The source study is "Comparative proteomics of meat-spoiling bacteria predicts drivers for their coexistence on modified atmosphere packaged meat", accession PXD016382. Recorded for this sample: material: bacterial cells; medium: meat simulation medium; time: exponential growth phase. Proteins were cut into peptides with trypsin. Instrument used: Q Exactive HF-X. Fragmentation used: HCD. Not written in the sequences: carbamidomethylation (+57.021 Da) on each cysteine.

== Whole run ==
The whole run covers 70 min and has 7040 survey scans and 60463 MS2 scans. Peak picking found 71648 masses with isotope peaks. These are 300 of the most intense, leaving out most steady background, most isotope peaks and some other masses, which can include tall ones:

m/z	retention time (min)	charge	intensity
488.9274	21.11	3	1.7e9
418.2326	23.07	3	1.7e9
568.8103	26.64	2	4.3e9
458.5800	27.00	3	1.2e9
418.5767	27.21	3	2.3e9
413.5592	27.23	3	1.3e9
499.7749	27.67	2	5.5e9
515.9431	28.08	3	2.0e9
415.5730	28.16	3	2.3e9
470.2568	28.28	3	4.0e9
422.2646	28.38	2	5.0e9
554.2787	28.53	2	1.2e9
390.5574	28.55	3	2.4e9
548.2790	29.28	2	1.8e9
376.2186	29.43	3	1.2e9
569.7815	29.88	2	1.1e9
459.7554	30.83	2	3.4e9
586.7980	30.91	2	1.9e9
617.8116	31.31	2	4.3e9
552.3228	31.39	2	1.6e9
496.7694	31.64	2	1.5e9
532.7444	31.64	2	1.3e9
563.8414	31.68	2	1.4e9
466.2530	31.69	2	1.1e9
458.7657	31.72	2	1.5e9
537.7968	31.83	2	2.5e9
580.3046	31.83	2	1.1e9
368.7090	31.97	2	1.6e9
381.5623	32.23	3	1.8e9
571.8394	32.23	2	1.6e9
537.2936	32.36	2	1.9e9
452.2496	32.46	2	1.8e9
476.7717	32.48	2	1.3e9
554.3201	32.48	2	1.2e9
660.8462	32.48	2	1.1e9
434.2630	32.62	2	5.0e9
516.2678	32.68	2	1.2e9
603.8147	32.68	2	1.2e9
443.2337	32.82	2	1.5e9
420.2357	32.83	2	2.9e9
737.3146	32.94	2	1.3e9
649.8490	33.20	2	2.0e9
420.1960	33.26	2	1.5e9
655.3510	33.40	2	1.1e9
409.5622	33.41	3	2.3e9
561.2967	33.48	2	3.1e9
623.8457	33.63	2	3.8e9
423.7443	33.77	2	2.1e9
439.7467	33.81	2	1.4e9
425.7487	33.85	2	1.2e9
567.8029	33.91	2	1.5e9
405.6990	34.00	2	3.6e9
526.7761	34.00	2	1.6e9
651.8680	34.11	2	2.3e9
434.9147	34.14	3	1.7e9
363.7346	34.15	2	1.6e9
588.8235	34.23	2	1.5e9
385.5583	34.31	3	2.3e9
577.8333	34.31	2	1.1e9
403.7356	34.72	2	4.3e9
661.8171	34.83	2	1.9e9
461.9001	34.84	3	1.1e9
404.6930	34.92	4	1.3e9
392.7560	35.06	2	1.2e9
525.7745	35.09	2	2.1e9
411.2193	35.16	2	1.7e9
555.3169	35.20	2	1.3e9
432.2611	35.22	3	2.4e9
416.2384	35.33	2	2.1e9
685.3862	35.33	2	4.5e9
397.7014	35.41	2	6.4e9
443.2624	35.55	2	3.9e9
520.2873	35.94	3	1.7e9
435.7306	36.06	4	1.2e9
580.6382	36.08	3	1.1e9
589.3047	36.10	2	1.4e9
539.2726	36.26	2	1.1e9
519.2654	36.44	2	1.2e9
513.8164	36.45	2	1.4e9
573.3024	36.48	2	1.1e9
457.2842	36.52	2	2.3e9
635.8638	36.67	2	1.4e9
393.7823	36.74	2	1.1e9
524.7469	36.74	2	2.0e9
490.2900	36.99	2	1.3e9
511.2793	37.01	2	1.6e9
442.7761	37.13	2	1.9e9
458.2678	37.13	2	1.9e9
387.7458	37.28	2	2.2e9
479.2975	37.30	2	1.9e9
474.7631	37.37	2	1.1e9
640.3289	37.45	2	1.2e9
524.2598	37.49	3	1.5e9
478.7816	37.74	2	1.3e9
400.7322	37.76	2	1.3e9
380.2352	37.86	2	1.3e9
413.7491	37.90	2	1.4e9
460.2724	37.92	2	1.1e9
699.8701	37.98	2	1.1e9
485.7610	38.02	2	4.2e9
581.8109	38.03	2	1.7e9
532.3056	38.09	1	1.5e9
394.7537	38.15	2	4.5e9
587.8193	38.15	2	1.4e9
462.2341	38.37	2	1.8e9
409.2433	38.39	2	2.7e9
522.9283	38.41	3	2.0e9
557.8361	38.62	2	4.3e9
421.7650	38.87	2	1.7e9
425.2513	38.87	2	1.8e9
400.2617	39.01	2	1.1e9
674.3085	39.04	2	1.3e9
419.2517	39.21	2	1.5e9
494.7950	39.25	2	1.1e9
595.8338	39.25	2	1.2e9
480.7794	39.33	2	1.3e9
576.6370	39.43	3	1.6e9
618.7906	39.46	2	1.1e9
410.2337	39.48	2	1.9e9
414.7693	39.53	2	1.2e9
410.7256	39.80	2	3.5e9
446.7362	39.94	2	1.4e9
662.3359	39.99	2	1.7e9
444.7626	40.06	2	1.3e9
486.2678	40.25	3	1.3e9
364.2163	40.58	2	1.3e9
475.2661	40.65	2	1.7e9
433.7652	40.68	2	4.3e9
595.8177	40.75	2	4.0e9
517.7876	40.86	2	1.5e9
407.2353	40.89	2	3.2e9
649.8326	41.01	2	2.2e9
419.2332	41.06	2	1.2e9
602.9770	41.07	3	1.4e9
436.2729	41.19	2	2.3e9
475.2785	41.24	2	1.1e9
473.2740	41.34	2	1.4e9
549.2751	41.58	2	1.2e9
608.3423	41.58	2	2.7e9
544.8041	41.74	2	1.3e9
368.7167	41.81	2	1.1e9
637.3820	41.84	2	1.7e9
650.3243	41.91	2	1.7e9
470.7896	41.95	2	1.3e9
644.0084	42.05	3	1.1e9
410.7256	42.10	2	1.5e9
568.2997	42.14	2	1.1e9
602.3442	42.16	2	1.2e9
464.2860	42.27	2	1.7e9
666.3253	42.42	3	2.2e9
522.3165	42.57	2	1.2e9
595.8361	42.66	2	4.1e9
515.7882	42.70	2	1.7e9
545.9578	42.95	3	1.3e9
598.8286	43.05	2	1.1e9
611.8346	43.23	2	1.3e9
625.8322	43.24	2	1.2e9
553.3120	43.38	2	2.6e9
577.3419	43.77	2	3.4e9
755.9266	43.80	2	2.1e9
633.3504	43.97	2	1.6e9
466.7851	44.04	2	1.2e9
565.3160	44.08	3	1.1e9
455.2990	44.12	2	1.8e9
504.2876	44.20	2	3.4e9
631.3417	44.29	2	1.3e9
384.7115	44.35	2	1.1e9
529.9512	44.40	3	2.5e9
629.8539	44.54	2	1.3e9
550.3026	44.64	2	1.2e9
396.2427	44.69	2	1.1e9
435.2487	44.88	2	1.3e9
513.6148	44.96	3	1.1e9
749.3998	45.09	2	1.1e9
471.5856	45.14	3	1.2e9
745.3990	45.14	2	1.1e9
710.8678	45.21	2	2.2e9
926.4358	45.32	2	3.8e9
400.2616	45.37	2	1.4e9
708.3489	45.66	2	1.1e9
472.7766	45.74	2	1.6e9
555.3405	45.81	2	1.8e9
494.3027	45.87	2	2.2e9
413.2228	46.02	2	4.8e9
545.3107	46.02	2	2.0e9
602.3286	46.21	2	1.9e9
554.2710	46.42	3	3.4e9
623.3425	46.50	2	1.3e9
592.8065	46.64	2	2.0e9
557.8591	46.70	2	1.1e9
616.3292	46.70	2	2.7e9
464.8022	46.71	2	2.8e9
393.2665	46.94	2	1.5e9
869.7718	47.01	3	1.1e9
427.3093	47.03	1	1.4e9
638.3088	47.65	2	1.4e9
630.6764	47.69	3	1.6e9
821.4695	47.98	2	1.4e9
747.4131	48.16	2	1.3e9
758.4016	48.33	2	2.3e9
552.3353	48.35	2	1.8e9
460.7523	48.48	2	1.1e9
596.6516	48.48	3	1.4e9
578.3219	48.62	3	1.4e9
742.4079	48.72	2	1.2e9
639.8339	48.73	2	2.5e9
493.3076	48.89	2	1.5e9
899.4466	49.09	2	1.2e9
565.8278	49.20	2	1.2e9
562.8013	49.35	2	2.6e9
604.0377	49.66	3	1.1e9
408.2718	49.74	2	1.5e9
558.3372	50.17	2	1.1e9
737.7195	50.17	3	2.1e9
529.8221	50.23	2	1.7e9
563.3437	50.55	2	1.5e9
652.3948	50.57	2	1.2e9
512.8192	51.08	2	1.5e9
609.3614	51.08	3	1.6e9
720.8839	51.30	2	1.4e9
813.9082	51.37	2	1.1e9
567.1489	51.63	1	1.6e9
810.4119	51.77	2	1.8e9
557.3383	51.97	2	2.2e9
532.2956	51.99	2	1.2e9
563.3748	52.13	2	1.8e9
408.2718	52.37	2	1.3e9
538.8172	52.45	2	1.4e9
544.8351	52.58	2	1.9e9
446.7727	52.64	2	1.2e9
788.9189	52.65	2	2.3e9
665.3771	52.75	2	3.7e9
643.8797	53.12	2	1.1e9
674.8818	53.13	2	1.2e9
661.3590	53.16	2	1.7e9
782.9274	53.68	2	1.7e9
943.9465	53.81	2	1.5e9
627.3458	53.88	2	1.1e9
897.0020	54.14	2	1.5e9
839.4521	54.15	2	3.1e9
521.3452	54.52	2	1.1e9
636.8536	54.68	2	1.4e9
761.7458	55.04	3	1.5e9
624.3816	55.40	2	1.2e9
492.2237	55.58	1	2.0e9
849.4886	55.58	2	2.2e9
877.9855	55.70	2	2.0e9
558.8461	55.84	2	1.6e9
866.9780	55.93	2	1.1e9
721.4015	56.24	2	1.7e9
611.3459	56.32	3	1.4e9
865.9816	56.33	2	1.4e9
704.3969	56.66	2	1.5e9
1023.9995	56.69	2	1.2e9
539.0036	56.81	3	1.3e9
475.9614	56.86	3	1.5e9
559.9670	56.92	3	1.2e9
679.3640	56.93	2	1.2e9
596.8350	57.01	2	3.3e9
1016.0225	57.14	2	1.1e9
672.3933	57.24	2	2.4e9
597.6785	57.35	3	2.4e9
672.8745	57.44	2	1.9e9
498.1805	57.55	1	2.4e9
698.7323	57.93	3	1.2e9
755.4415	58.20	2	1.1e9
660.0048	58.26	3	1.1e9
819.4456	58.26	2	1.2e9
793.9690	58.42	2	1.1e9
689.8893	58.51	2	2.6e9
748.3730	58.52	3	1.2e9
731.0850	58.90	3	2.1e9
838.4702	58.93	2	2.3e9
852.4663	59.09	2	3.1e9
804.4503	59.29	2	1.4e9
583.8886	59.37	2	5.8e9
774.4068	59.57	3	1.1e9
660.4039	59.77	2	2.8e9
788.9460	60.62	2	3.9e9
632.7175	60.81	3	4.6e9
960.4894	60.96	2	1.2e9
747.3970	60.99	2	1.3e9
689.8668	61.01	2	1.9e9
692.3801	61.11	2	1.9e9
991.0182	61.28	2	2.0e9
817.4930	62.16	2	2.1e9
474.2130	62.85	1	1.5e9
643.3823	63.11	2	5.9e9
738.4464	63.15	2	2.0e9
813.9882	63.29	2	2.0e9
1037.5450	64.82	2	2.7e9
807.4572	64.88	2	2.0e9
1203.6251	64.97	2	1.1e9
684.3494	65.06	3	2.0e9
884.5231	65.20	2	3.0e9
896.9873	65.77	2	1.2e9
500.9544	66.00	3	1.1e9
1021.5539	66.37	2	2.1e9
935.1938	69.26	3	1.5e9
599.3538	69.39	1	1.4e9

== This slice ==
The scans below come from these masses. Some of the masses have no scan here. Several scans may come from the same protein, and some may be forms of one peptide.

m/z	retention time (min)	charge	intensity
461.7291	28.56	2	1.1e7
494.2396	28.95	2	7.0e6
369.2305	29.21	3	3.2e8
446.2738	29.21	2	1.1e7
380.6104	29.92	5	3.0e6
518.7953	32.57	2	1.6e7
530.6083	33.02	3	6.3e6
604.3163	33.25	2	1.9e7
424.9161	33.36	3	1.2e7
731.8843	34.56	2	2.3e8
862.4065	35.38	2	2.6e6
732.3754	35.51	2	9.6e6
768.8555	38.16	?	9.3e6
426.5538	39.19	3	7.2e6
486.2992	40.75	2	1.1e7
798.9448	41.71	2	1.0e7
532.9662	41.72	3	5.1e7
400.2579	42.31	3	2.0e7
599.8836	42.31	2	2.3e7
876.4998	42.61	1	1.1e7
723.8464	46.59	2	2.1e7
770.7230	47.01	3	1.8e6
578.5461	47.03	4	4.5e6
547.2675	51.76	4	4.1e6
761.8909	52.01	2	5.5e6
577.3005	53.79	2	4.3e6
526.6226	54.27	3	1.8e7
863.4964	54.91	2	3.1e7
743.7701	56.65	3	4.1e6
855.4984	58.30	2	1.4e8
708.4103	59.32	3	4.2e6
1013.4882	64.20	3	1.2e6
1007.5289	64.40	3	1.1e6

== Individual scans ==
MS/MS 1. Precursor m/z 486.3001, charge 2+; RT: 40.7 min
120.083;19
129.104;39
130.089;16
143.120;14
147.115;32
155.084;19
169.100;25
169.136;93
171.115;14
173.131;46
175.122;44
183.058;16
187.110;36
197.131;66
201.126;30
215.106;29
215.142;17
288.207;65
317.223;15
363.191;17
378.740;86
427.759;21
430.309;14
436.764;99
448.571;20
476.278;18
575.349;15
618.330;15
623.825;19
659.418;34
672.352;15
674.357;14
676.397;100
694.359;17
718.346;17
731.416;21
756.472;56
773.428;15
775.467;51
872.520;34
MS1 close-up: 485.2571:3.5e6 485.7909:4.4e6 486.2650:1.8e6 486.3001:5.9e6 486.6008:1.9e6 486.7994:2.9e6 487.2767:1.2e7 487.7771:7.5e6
Candidates:
1. VPVTVLTDK (firm, 99%)
From: Peptidase S41 (CNY62_11025, A0A291KJA8)
What each peak is:
129.10 → y1-H2O
130.09 → y1-NH3
147.12 → y1
169.14 → a2
173.13 → internal-VT-CO
197.13 → b2
201.13 → internal-VT
215.14 → internal-LT
363.19 → y3
427.76 → y8-H2O(2+)
436.76 → y8(2+)
476.28 → y4
575.35 → y5
676.40 → y6
775.47 → y7
872.52 → y8
Probable second peptide in the scan: VDPTQIGIK/2 at m/z 485.79, with b2 215.11, y3 317.22, y4 430.31, y6 659.42, y7 756.47

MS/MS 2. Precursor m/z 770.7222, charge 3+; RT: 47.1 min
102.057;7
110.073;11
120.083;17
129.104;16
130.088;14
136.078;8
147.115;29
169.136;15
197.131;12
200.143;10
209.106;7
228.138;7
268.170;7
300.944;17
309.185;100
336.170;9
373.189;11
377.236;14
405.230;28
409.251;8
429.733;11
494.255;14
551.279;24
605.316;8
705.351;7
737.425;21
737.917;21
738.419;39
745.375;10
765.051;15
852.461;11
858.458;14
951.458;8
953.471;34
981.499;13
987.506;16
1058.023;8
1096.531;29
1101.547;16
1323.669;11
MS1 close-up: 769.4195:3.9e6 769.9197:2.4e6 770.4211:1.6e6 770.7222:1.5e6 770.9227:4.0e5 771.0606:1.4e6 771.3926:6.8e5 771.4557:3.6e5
Candidates:
1. KLFATPQHGM[Oxidation]SDEDYSRLAK (good, 90%)
From: Uncharacterized protein (KIJ12_09350, A0A9Q3XU46, Leuconostoc gasicomitatum)
What each peak is:
102.06 → imm. E
110.07 → imm. H
120.08 → imm. F
129.10 → y1-H2O
130.09 → y1-NH3
136.08 → imm. Y
147.12 → y1
737.43 → y6
852.46 → y7
981.50 → y8
1096.53 → y9

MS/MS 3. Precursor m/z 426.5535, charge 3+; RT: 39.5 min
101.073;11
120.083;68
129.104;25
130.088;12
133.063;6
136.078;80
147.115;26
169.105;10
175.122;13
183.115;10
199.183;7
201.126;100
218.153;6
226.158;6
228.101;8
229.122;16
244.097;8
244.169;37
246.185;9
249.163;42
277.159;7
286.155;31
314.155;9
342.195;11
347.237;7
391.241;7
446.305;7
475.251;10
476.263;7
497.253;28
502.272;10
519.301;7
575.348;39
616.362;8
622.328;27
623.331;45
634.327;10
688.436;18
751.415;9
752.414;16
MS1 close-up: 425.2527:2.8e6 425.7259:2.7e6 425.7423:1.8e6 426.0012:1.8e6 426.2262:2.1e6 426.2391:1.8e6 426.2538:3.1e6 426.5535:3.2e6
Candidates:
1. REPNFDQFPK (firm, 99%)
From: 1,4-dihydroxy-2-naphthoyl-CoA synthase (menB, A0A1D2LP08)
What each peak is:
101.07 → imm. Q
120.08 → imm. F
129.10 → y1-H2O
130.09 → y1-NH3
147.12 → y1
226.16 → y2-H2O
244.17 → y2
286.16 → b2
314.16 → b5-NH3(2+)
391.24 → y3
497.25 → b4
502.27 → y4-NH3
519.30 → y4
634.33 → y5

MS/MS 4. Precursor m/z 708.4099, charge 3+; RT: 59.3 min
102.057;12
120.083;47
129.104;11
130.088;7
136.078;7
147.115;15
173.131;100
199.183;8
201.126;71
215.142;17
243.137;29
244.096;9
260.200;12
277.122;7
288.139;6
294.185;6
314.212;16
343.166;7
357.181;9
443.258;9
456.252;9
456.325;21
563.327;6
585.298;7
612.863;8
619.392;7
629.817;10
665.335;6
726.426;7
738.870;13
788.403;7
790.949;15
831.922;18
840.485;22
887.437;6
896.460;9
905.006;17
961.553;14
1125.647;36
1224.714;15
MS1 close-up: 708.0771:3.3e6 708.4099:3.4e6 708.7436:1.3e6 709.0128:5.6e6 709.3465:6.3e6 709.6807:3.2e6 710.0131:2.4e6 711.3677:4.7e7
Candidates:
1. SLLEVENLVGGYTKYPVLK as its M+1 isotope (firm, 99%)
From: ABC transporter (ATP-binding protein) (ecsA, A0A2X0QRP1)
What each peak is:
102.06 → imm. E
129.10 → y1-H2O
130.09 → y1-NH3
136.08 → imm. Y
147.12 → y1
173.13 → a2
201.13 → b2
215.14 → internal-LE-CO
243.14 → internal-LE
244.10 → internal-EN
260.20 → y2
314.21 → b3
343.17 → internal-VEN
357.18 → internal-ENL
443.26 → b4
456.25 → internal-VENL
456.33 → y4
563.33 → y10(2+)
612.86 → y11(2+)
619.39 → y5
726.43 → y13(2+)
790.95 → y14(2+)
840.49 → y15(2+)
905.01 → y16(2+)
961.55 → y17(2+)
1125.65 → y10
1224.71 → y11

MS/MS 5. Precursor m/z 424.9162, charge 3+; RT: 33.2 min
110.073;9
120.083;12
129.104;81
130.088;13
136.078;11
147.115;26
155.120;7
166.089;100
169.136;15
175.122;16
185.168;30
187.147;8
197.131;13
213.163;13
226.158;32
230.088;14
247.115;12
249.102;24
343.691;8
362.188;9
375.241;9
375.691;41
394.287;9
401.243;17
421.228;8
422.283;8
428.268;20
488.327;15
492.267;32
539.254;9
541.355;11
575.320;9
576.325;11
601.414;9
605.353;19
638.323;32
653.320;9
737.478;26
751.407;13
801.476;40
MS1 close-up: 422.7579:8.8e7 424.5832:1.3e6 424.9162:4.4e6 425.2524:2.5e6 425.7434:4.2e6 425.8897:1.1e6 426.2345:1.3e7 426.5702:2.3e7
Candidates:
1. VM[Oxidation]PKPVIAM[Oxidation]VR (firm, 99%)
From: 1,4-dihydroxy-2-naphthoyl-CoA synthase (menB, A0A1D2LP08)
What each peak is:
175.12 → y1
247.12 → b2
401.24 → y7(2+)
421.23 → y3
428.27 → y4-CH4SO
492.27 → y4
541.36 → y5-CH4SO
605.35 → y5
737.48 → y7-CH4SO
801.48 → y7

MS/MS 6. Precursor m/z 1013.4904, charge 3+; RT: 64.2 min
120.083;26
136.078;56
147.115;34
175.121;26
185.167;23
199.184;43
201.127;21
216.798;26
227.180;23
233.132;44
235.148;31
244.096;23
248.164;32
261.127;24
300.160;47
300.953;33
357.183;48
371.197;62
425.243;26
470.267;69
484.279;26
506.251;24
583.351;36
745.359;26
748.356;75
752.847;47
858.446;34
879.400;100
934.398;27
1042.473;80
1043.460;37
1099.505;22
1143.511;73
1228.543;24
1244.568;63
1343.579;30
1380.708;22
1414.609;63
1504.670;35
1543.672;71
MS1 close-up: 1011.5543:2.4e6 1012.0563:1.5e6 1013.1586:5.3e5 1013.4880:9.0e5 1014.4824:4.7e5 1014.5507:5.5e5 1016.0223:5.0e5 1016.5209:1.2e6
Candidates:
1. LIDGAISGM[Oxidation]LDSLDDPYTTYMNQEETK as its M+2 isotope (good, 90%)
From: Peptidase S41 (CNY62_11025, A0A291KJA8)
What each peak is:
136.08 → imm. Y
147.12 → y1
199.18 → a2
201.13 → internal-IS
227.18 → b2
244.10 → internal-DGA
248.16 → y2
261.13 → internal-M[Oxidation]L
357.18 → internal-IDGA
470.27 → b5
506.25 → y4
583.35 → b6
748.36 → y6
752.85 → y12(2+)
879.40 → y7
1042.47 → y8
1143.51 → y9
1244.57 → y10
1504.67 → y12

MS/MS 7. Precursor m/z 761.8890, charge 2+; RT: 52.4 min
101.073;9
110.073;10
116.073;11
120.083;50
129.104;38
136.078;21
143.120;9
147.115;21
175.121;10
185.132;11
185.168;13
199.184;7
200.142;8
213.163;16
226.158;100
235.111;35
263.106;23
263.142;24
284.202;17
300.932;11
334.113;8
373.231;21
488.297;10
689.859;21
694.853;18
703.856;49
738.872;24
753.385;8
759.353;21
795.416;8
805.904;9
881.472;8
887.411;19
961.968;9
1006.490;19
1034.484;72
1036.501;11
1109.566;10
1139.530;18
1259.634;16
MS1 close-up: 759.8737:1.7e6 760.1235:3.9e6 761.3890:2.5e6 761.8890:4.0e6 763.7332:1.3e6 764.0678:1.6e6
Candidates:
1. REPNFDQFPKFP as its M+1 isotope (firm, 99%)
From: 1,4-dihydroxy-2-naphthoyl-CoA synthase (menB, A0A1D2LP08)
What each peak is:
101.07 → imm. Q
116.07 → y1
120.08 → imm. F
263.14 → y2
373.23 → y3-H2O
488.30 → y4
694.85 → b11-H2O(2+)
703.86 → b11(2+)
759.35 → b6
887.41 → b7
1006.49 → a8
1034.48 → b8
1259.63 → b10

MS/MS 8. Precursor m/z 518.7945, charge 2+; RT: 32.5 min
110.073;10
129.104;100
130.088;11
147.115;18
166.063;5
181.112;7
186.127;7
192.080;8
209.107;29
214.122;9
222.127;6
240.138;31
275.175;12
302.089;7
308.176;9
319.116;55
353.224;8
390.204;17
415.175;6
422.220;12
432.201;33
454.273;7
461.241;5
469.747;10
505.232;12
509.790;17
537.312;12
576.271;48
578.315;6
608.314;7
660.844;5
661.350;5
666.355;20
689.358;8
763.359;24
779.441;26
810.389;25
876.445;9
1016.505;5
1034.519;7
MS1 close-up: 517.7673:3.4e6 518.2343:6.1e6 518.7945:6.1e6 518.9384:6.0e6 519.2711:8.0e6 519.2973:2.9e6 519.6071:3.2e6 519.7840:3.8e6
Candidates:
1. EKIEYNLK (firm, 99%)
From: Ring-cleaving dioxygenase (CNY62_07685, A0A291BYJ5)
What each peak is:
129.10 → y1-H2O
130.09 → y1-NH3
147.12 → y1
240.14 → b2-H2O
353.22 → b3-H2O
454.27 → y7(2+)
509.79 → p-H2O(2+)
537.31 → y4
666.36 → y5
779.44 → y6

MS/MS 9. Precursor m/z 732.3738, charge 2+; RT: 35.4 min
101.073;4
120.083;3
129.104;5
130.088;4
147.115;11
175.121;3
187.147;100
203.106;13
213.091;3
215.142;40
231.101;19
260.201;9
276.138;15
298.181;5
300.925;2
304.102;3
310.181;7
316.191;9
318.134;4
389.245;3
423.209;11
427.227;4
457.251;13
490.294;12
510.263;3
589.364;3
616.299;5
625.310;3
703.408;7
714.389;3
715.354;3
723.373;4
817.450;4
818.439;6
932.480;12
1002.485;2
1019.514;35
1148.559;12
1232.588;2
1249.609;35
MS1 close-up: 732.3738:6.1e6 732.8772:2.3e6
Candidates:
1. TITESNN[Deamidated]NVTEIK (fair, 75%)
2. TITESN[Deamidated]NNVTEIK (speculative, 25%)
The site of the modification is ambiguous.
From: DUF4479 domain-containing protein (CNY62_10185, A0A1D2LFM6)
What each peak is, taking the likeliest candidate:
129.10 → y1-H2O
130.09 → y1-NH3
147.12 → y1
187.15 → a2
203.11 → internal-TE-CO
213.09 → internal-TE-H2O
215.14 → b2
231.10 → internal-TE
260.20 → y2
298.18 → b3-H2O
316.19 → b3
318.13 → internal-TES
389.25 → y3
427.23 → b4-H2O
490.29 → y4
510.26 → y9(2+)
589.36 → y5
616.30 → y11-H2O(2+)
625.31 → y11(2+)
703.41 → y6
723.37 → p-H2O(2+)
818.44 → y7
932.48 → y8
1002.49 → y9-NH3
1019.51 → y9
1148.56 → y10
1232.59 → y11-NH3
1249.61 → y11

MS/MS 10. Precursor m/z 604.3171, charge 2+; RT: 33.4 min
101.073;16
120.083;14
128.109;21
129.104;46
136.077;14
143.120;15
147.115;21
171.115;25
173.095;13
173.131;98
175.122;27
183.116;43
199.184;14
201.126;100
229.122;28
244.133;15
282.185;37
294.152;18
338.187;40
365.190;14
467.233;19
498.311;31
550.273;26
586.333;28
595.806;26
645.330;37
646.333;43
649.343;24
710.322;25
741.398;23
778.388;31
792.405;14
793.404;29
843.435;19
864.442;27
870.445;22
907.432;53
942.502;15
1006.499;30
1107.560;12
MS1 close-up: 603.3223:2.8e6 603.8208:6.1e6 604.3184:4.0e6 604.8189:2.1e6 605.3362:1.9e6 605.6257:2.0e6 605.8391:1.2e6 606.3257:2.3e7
Candidates:
1. VTVEEVNAAM[Oxidation]K as its M+1 isotope (good, 90%)
From: Glyceraldehyde-3-phosphate dehydrogenase (gap, A0A1D2K175)
What each peak is:
129.10 → y1-H2O
147.12 → y1
173.13 → a2
183.12 → b2-H2O
201.13 → b2
229.12 → internal-VE
282.19 → b3-H2O
294.15 → y2
365.19 → y3
550.27 → y5
649.34 → y6
778.39 → y7
843.44 → y8-CH4SO
907.43 → y8
942.50 → y9-CH4SO
1006.50 → y9
1107.56 → y10

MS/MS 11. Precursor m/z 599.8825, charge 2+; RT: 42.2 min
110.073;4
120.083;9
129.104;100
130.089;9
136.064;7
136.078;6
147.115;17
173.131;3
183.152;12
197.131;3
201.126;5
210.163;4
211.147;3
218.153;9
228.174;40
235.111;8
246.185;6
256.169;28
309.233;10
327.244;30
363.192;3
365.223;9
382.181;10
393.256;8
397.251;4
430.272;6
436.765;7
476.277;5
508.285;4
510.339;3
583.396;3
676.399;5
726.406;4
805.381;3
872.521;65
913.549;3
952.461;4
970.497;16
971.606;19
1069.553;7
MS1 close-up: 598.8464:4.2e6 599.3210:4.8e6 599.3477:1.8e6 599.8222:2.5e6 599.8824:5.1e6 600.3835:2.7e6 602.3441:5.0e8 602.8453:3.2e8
Compared with scan 1, this peptide measures about 227.16 Da heavier. Recurring here: that scan's y1, y3, y4, y6, y8 and y8(2+).
Candidates:
1. VKVPVTVLTDK (firm, 99%)
From: Peptidase S41 (CNY62_11025, A0A291KJA8)
What each peak is:
129.10 → y1-H2O
130.09 → y1-NH3
147.12 → y1
210.16 → b2-H2O
211.15 → b2-NH3
228.17 → b2
309.23 → b3-H2O
327.24 → b3
363.19 → y3
397.25 → internal-VPVT
436.77 → y8(2+)
476.28 → y4
510.34 → internal-PVTVL
676.40 → y6
872.52 → y8

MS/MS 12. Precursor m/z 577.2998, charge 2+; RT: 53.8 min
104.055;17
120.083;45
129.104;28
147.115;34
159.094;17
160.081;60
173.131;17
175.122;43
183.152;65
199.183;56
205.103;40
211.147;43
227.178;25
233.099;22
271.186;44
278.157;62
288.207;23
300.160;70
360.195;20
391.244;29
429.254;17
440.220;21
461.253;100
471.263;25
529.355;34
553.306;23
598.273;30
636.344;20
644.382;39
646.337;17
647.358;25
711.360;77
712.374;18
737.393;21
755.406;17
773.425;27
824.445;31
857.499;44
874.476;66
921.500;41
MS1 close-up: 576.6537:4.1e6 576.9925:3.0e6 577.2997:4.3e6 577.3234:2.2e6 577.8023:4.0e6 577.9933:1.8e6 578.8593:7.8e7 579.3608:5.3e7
Candidates:
1. MTPLLEM[Oxidation]FR (firm, 99%)
From: ABC transporter (ATP-binding protein) (ecsA, A0A2X0QRP1)
What each peak is:
104.06 → imm. M
120.08 → imm. F
175.12 → y1
205.10 → a2
233.10 → b2
429.25 → y7-CH4SO(2+)
461.25 → y7(2+)
598.27 → y4
647.36 → y5-CH4SO
711.36 → y5
824.45 → y6
857.50 → y7-CH4SO
921.50 → y7

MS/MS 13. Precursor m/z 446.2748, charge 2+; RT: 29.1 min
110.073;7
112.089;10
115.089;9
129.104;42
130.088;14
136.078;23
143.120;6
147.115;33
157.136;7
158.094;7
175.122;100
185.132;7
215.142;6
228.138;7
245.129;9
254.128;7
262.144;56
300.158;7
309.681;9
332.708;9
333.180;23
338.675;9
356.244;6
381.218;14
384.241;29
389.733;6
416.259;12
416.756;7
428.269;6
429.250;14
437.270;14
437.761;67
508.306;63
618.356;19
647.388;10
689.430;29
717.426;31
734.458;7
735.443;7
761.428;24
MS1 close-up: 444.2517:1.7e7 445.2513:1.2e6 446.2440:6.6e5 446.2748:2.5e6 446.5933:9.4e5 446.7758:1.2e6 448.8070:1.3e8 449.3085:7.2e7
Candidates:
1. INRPHVR (firm, 98%)
From: 1,4-dihydroxy-2-naphthoyl-CoA synthase (menB, A0A1D2LP08)
What each peak is:
110.07 → imm. H
112.09 → imm. R-NH3
158.09 → y1-NH3
175.12 → y1
228.14 → b2
309.68 → b5(2+)
332.71 → y5(2+)
356.24 → a3
381.22 → y6-NH3(2+)
384.24 → b3
389.73 → y6(2+)
437.27 → p-H2O(2+)
437.76 → p-NH3(2+)
508.31 → y4
618.36 → b5
647.39 → y5-NH3
689.43 → a6
717.43 → b6
761.43 → y6-NH3

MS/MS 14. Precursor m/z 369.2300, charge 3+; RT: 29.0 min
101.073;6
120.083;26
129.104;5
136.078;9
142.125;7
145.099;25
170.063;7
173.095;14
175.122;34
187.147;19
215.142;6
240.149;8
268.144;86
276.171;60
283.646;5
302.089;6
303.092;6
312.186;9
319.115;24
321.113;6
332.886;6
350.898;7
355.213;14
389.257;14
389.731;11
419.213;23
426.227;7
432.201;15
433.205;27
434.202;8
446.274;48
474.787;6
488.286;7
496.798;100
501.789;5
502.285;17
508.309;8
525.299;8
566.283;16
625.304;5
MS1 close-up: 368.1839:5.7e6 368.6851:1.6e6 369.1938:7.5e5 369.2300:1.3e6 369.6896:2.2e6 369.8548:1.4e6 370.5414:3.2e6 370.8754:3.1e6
Compared with scan 13, this peptide measures about 214.13 Da heavier. The two peak together, so the shorter may have broken off the longer in the ion source. Shared peaks include scan 13's y1, y4 and y6(2+).
Candidates:
1. ITINRPHVR (firm, 99%)
From: 1,4-dihydroxy-2-naphthoyl-CoA synthase (menB, A0A1D2LP08)
What each peak is:
175.12 → y1
187.15 → a2
215.14 → b2
389.73 → y6(2+)
446.27 → y7(2+)
488.29 → y8-NH3(2+)
496.80 → y8(2+)
508.31 → y4

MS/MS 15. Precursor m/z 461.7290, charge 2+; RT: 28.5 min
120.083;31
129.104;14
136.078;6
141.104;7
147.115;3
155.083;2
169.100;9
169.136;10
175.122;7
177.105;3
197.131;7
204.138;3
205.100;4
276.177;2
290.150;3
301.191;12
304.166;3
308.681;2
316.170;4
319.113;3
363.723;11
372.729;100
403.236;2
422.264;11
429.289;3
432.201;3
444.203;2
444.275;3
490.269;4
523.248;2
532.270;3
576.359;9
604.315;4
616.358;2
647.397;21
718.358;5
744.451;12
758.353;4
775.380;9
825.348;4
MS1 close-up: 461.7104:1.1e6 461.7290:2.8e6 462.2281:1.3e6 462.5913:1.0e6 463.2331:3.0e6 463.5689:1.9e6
Candidates:
1. FGNNSIDR (firm, 99%)
From: Ring-cleaving dioxygenase (CNY62_07685, A0A291BYJ5)
What each peak is:
120.08 → imm. F
175.12 → y1
177.11 → a2
205.10 → b2
290.15 → y2
403.24 → y3
490.27 → y4
604.32 → y5
718.36 → y6
758.35 → y7-NH3
775.38 → y7

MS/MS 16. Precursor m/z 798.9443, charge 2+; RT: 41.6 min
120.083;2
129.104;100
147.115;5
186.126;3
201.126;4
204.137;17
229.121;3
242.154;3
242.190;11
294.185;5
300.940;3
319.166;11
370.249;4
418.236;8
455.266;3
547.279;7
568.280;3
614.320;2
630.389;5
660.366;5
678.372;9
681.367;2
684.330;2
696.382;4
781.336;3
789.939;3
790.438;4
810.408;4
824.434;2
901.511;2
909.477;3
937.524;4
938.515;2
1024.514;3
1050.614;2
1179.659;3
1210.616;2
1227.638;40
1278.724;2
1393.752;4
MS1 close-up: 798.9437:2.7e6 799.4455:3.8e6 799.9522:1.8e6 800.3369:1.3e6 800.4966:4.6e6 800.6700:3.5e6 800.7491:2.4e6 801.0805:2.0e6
Candidates:
1. AGLKPNDQILEVDGK (firm, 99%)
From: Peptidase S41 (CNY62_11025, A0A291KJA8)
What each peak is:
129.10 → y1-H2O
147.12 → y1
186.13 → y2-H2O
201.13 → internal-EV-CO
204.14 → y2
229.12 → internal-EV
242.15 → b3
242.19 → internal-LK
319.17 → y3
370.25 → b4
418.24 → y4
547.28 → y5
568.28 → internal-PNDQI
614.32 → y11(2+)
660.37 → y6
678.37 → y12(2+)
681.37 → internal-PNDQIL
696.38 → b7
789.94 → p-H2O(2+)
790.44 → p-NH3(2+)
824.43 → b8
901.51 → y8
937.52 → b9
1050.61 → b10
1179.66 → b11
1210.62 → y11-NH3
1227.64 → y11
1278.72 → b12
1393.75 → b13

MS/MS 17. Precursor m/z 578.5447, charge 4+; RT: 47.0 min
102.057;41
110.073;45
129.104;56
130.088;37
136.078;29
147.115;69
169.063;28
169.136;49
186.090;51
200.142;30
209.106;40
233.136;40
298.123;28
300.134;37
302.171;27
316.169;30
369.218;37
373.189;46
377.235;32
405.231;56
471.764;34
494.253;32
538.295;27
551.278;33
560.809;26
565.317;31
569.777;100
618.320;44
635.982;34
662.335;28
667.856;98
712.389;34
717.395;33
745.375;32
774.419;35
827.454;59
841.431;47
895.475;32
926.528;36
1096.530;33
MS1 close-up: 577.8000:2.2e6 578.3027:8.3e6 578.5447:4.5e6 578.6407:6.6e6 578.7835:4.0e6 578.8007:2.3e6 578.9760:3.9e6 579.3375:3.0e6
Candidates:
1. KLFATPQHGM[Oxidation]SDEDYSRLAK as its M+1 isotope (tentative, 50%)
From: Uncharacterized protein (KIJ12_09350, A0A9Q3XU46, Leuconostoc gasicomitatum), if the peptide is right
What each peak is:
110.07 → imm. H
130.09 → y1-NH3
136.08 → imm. Y
147.12 → y1
369.22 → y6(2+)
1096.53 → y9

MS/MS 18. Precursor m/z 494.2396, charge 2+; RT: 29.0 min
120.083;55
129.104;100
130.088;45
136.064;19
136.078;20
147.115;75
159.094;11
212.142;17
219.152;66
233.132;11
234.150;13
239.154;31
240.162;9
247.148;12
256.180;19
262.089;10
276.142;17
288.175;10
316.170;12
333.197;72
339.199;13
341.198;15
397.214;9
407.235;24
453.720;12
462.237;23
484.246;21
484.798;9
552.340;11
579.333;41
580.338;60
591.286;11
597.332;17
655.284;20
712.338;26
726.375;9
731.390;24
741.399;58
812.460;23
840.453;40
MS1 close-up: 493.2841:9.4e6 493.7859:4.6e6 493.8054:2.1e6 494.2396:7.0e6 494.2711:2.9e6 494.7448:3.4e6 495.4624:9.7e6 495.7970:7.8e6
Candidates:
1. M[Oxidation]KTYDWK (good, 95%)
From: 1,4-dihydroxy-2-naphthoyl-CoA synthase (menB, A0A1D2LP08)
What each peak is:
129.10 → y1-H2O
130.09 → y1-NH3
136.08 → imm. Y
147.12 → y1
159.09 → imm. W
212.14 → b2-CH4SO
276.14 → b2
316.17 → y2-NH3
333.20 → y2
591.29 → b5-CH4SO
655.28 → b5
712.34 → y5
Probable second peptide in the scan: M[Oxidation]NELSYSK/2 at m/z 494.23, with y2 234.15, b2 262.09, y3 397.21, y4 484.25, y5 597.33, y6 726.38

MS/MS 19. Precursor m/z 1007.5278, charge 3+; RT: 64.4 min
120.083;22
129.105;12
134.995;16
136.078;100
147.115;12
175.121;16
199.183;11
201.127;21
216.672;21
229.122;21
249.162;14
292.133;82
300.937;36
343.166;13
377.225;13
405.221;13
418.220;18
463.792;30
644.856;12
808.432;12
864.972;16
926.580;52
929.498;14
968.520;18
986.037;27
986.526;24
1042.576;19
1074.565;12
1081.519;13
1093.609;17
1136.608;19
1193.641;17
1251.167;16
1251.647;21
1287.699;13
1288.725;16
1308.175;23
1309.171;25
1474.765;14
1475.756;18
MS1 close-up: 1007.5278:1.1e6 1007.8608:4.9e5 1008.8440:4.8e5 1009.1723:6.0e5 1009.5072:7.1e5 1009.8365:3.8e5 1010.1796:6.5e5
Candidates:
1. GAYLNDNSTLLELADAAGLDSEKAEAVLR as its M+1 isotope (good, 90%)
From: DsbA family oxidoreductase (BTBSAS_180002, A0A1D2L0D1)
What each peak is:
136.08 → imm. Y
175.12 → y1
201.13 → internal-LD-CO
229.12 → internal-LD
292.13 → b3
343.17 → internal-LND
377.23 → a4
405.22 → b4
808.43 → y16(2+)
864.97 → y17(2+)
929.50 → y18(2+)
986.04 → y19(2+)
1042.58 → y20(2+)
1136.61 → y22(2+)
1193.64 → y23(2+)
1251.17 → y24(2+)
1287.70 → y12
1308.18 → y25(2+)
1475.76 → b14

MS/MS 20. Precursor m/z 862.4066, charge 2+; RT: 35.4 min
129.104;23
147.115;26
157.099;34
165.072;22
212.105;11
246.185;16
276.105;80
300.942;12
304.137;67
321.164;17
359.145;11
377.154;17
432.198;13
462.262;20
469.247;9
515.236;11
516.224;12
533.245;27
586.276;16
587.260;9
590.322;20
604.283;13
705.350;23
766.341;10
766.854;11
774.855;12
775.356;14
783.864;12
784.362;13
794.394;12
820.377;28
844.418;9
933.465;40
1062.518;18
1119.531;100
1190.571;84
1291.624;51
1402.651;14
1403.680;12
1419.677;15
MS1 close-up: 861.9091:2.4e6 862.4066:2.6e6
Candidates:
1. GVM[Oxidation]QTAGELDDQSEVK as its M+1 isotope (firm, 99%)
From: Peptidase S41 (CNY62_11025, A0A291KJA8)
What each peak is:
129.10 → a2
147.12 → y1
157.10 → b2
246.19 → y2
276.11 → internal-M[Oxidation]Q
304.14 → b3
359.15 → internal-M[Oxidation]QT-H2O
377.15 → internal-M[Oxidation]QT
432.20 → b4
462.26 → y4
469.25 → b5-CH4SO
515.24 → b5-H2O
516.22 → b5-NH3
533.25 → b5
586.28 → b6-H2O
587.26 → b6-NH3
590.32 → y5
604.28 → b6
705.35 → y6
774.86 → y14-H2O(2+)
775.36 → y14-NH3(2+)
783.86 → y14(2+)
784.36 → y14(2+) M+1
820.38 → y7
933.47 → y8
1062.52 → y9
1119.53 → y10
1190.57 → y11
1291.62 → y12
1402.65 → y13-NH3
1419.68 → y13

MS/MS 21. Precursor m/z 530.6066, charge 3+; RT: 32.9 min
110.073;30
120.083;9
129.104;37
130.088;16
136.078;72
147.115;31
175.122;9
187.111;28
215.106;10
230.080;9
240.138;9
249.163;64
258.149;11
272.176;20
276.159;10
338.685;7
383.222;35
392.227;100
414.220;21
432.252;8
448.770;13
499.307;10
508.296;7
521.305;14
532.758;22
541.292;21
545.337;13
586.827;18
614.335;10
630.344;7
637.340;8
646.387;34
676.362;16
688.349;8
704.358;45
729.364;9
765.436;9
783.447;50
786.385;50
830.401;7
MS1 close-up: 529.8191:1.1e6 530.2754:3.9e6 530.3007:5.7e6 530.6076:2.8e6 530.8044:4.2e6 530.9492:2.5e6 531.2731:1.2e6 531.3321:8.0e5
Candidates:
1. VRGNGGYVGDDNIPR as its M+1 isotope (firm, 99%)
From: 1,4-dihydroxy-2-naphthoyl-CoA synthase (menB, A0A1D2LP08)
What each peak is:
120.08 → b2-NH3(2+)
136.08 → imm. Y
175.12 → y1
272.18 → y2
499.31 → y4
541.29 → b6
614.34 → y5
676.36 → a7
704.36 → b7
729.36 → y6
786.39 → y7

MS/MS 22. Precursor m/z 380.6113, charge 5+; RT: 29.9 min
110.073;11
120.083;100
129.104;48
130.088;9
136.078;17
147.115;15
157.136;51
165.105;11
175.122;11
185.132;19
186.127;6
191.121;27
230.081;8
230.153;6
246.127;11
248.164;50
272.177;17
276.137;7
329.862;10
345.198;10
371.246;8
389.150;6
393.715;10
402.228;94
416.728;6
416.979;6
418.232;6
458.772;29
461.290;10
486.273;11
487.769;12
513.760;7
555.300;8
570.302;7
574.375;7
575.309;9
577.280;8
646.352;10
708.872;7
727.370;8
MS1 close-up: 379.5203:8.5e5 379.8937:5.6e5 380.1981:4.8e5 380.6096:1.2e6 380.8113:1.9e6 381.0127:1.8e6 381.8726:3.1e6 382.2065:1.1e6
Candidates:
1. AFQAEHKLPETGKVDTK (tentative, 60%)
From: Peptidase S41 (CNY62_11025, A0A291KJA8), if the peptide is right
What each peak is:
110.07 → imm. H
120.08 → imm. F
130.09 → y1-NH3
147.12 → y1
191.12 → a2
230.15 → y2-H2O
248.16 → y2
487.77 → y9(2+)

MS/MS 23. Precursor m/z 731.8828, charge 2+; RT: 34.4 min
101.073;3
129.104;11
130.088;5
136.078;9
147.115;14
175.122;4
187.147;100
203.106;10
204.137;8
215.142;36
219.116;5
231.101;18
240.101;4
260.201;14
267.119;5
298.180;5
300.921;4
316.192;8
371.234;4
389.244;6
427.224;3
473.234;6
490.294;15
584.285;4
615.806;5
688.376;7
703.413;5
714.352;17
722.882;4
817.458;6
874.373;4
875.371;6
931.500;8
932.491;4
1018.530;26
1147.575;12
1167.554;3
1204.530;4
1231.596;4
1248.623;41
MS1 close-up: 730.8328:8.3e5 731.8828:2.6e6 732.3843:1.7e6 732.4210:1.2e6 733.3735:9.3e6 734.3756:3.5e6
Candidates:
1. TITESNNNVTEIK (firm, 99%)
From: DUF4479 domain-containing protein (CNY62_10185, A0A1D2LFM6)
What each peak is:
129.10 → y1-H2O
130.09 → y1-NH3
147.12 → y1
187.15 → a2
203.11 → internal-TE-CO
215.14 → b2
231.10 → internal-TE
260.20 → y2
298.18 → b3-H2O
316.19 → b3
371.23 → y3-H2O
389.24 → y3
427.22 → b4-H2O
490.29 → y4
615.81 → y11-H2O(2+)
703.41 → y6
722.88 → p-H2O(2+)
817.46 → y7
931.50 → y8
1018.53 → y9
1147.58 → y10
1231.60 → y11-NH3
1248.62 → y11

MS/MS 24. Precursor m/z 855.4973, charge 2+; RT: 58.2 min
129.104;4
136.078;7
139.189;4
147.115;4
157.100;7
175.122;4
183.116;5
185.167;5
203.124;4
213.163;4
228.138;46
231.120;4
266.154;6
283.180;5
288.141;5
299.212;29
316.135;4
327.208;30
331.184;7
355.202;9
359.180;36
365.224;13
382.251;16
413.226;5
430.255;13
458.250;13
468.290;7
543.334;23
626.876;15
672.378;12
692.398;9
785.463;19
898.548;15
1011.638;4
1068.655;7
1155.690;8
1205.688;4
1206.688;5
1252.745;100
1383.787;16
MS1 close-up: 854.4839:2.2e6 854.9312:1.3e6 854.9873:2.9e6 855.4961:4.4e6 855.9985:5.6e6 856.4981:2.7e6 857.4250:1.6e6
Candidates:
1. VGAVMPSGLIIEPSALR (firm, 99%)
From: DUF4479 domain-containing protein (CNY62_10185, A0A1D2LFM6)
What each peak is:
129.10 → a2
157.10 → b2
175.12 → y1
203.12 → internal-VM-CO
228.14 → b3
231.12 → internal-VM
299.21 → a4
316.14 → internal-MPS
327.21 → b4
355.20 → internal-PSGL
359.18 → internal-GAVM
430.26 → a5
458.25 → b5
468.29 → internal-PSGLI
543.33 → y5
626.88 → y12(2+)
672.38 → y6
692.40 → y13(2+)
785.46 → y7
898.55 → y8
1011.64 → y9
1068.66 → y10
1155.69 → y11
1252.75 → y12
1383.79 → y13

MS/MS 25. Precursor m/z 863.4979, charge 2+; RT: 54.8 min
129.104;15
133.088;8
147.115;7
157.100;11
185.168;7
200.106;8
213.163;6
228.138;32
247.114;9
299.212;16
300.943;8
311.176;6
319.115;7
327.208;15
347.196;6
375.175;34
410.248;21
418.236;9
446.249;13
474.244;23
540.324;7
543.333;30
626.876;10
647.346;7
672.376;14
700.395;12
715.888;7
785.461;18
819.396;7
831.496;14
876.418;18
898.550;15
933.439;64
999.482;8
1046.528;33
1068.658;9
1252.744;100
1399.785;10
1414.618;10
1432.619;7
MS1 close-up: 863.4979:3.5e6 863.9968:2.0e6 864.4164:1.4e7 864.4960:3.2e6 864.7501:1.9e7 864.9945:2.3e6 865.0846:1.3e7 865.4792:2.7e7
Against scan 24, this peptide measures about 16.00 Da heavier. The peaks in common include scan 24's b4, y5, y6, y7, y8, y10, y12 and y12(2+). Moved by the same mass, divided by the ion's charge: scan 24's b5 to 474.24, y13 to 1399.79, y13(2+) to 700.40.
Candidates:
1. VGAVM[Oxidation]PSGLIIEPSALR (firm, 99%)
From: DUF4479 domain-containing protein (CNY62_10185, A0A1D2LFM6)
What each peak is:
129.10 → a2
157.10 → b2
228.14 → b3
247.11 → internal-VM[Oxidation]
299.21 → a4
327.21 → b4
375.18 → internal-GAVM[Oxidation]
410.25 → b5-CH4SO
446.25 → a5
474.24 → b5
543.33 → y5
626.88 → y12(2+)
672.38 → y6
700.40 → y13(2+)
785.46 → y7
831.50 → p-CH4SO(2+)
898.55 → y8
1068.66 → y10
1252.74 → y12
1399.79 → y13

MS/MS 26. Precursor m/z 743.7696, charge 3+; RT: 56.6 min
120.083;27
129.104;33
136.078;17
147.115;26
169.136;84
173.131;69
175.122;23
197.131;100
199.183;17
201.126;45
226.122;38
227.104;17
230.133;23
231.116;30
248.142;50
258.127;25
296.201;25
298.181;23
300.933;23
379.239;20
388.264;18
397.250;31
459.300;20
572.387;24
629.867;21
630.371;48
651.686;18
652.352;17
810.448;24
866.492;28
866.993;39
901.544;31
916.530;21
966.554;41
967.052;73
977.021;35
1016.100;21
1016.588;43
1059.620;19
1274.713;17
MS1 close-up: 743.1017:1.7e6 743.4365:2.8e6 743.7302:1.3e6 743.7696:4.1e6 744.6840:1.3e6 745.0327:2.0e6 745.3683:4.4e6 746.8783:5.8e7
Candidates:
1. VPVTVLTDKGSASASEILAGALK as its M+2 isotope (good, 90%)
From: Peptidase S41 (CNY62_11025, A0A291KJA8)
What each peak is:
129.10 → y1-H2O
147.12 → y1
169.14 → a2
197.13 → b2
296.20 → b3
298.18 → internal-PVT
379.24 → b4-H2O
388.26 → y4
397.25 → b4
459.30 → y5
572.39 → y6
866.49 → y18(2+)
866.99 → y18(2+) M+1
901.54 → y9
966.55 → y20(2+)
967.05 → y20(2+) M+1
1059.62 → y11
1274.71 → y14

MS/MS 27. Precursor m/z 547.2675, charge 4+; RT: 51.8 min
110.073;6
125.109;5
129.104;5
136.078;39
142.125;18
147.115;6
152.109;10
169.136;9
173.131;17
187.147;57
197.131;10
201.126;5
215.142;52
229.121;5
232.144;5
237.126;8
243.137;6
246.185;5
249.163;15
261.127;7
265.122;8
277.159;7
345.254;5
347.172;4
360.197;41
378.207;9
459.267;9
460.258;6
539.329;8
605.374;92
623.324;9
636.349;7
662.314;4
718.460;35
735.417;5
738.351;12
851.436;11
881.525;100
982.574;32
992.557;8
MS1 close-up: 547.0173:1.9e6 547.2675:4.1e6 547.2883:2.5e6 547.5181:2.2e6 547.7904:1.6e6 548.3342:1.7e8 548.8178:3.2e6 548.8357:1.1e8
Candidates: unknown

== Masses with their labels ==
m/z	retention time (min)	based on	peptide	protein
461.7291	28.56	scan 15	FGNNSIDR	Ring-cleaving dioxygenase (A0A291BYJ5)
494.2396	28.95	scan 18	M[Oxidation]KTYDWK	menB
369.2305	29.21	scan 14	ITINRPHVR	menB
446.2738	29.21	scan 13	INRPHVR	menB
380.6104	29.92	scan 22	AFQAEHKLPETGKVDTK (uncertain)	Peptidase S41 (A0A291KJA8), if the peptide is right
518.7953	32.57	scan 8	EKIEYNLK	Ring-cleaving dioxygenase (A0A291BYJ5)
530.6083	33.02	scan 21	VRGNGGYVGDDNIPR as its M+1 isotope	menB
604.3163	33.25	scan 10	VTVEEVNAAM[Oxidation]K as its M+1 isotope	gap
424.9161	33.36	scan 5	VM[Oxidation]PKPVIAM[Oxidation]VR	menB
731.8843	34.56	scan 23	TITESNNNVTEIK	DUF4479 domain-containing protein (A0A1D2LFM6)
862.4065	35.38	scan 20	GVM[Oxidation]QTAGELDDQSEVK as its M+1 isotope	Peptidase S41 (A0A291KJA8)
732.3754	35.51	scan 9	TITESNN[Deamidated]NVTEIK (site uncertain)	DUF4479 domain-containing protein (A0A1D2LFM6)
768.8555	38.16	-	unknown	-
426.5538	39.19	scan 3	REPNFDQFPK	menB
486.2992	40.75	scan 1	VPVTVLTDK	Peptidase S41 (A0A291KJA8)
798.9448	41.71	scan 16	AGLKPNDQILEVDGK	Peptidase S41 (A0A291KJA8)
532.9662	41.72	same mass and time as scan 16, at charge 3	AGLKPNDQILEVDGK	Peptidase S41 (A0A291KJA8)
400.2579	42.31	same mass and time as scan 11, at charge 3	VKVPVTVLTDK	Peptidase S41 (A0A291KJA8)
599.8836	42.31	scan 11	VKVPVTVLTDK	Peptidase S41 (A0A291KJA8)
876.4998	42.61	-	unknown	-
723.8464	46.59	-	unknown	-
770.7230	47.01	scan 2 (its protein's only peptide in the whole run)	KLFATPQHGM[Oxidation]SDEDYSRLAK	Uncharacterized protein (A0A9Q3XU46) (rests on one peptide)
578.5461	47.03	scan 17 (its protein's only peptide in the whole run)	KLFATPQHGM[Oxidation]SDEDYSRLAK as its M+1 isotope (uncertain)	Uncharacterized protein (A0A9Q3XU46), if the peptide is right (rests on one peptide)
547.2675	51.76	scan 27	unknown	-
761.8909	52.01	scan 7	REPNFDQFPKFP as its M+1 isotope	menB
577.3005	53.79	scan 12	MTPLLEM[Oxidation]FR	ecsA
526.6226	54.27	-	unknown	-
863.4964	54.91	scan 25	VGAVM[Oxidation]PSGLIIEPSALR	DUF4479 domain-containing protein (A0A1D2LFM6)
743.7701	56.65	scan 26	VPVTVLTDKGSASASEILAGALK as its M+2 isotope	Peptidase S41 (A0A291KJA8)
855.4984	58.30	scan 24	VGAVMPSGLIIEPSALR	DUF4479 domain-containing protein (A0A1D2LFM6)
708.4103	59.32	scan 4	SLLEVENLVGGYTKYPVLK as its M+1 isotope	ecsA
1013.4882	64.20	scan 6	LIDGAISGM[Oxidation]LDSLDDPYTTYMNQEETK as its M+2 isotope	Peptidase S41 (A0A291KJA8)
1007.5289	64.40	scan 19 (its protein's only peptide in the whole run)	GAYLNDNSTLLELADAAGLDSEKAEAVLR as its M+1 isotope	DsbA family oxidoreductase (A0A1D2L0D1) (rests on one peptide)

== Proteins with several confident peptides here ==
- Scans 1, 6, 11, 16, 20 and 26: 6 peptides of Peptidase S41 (CNY62_11025, A0A291KJA8). These scans cover residues 51-77, 115-129, 272-296 and 312-327 of its 458 residues. Scan 22 may belong here too.
- Scans 3, 5, 7, 13, 14, 18 and 21: 7 peptides of 1,4-dihydroxy-2-naphthoyl-CoA synthase (menB, A0A1D2LP08). These scans cover residues 1-7, 26-34, 79-93, 105-115 and 262-273 of its 273 residues.
- Scans 4 and 12: 2 peptides of ABC transporter (ATP-binding protein) (ecsA, A0A2X0QRP1). These scans cover residues 8-26 and 121-129 of its 254 residues.
- Scans 8 and 15: 2 peptides of Ring-cleaving dioxygenase (CNY62_07685, A0A291BYJ5). These scans cover residues 74-81 and 312-319 of its 319 residues.
- Scans 9, 23, 24 and 25: 2 peptides of DUF4479 domain-containing protein (CNY62_10185, A0A1D2LFM6). These scans cover residues 28-40 and 147-163 of its 206 residues.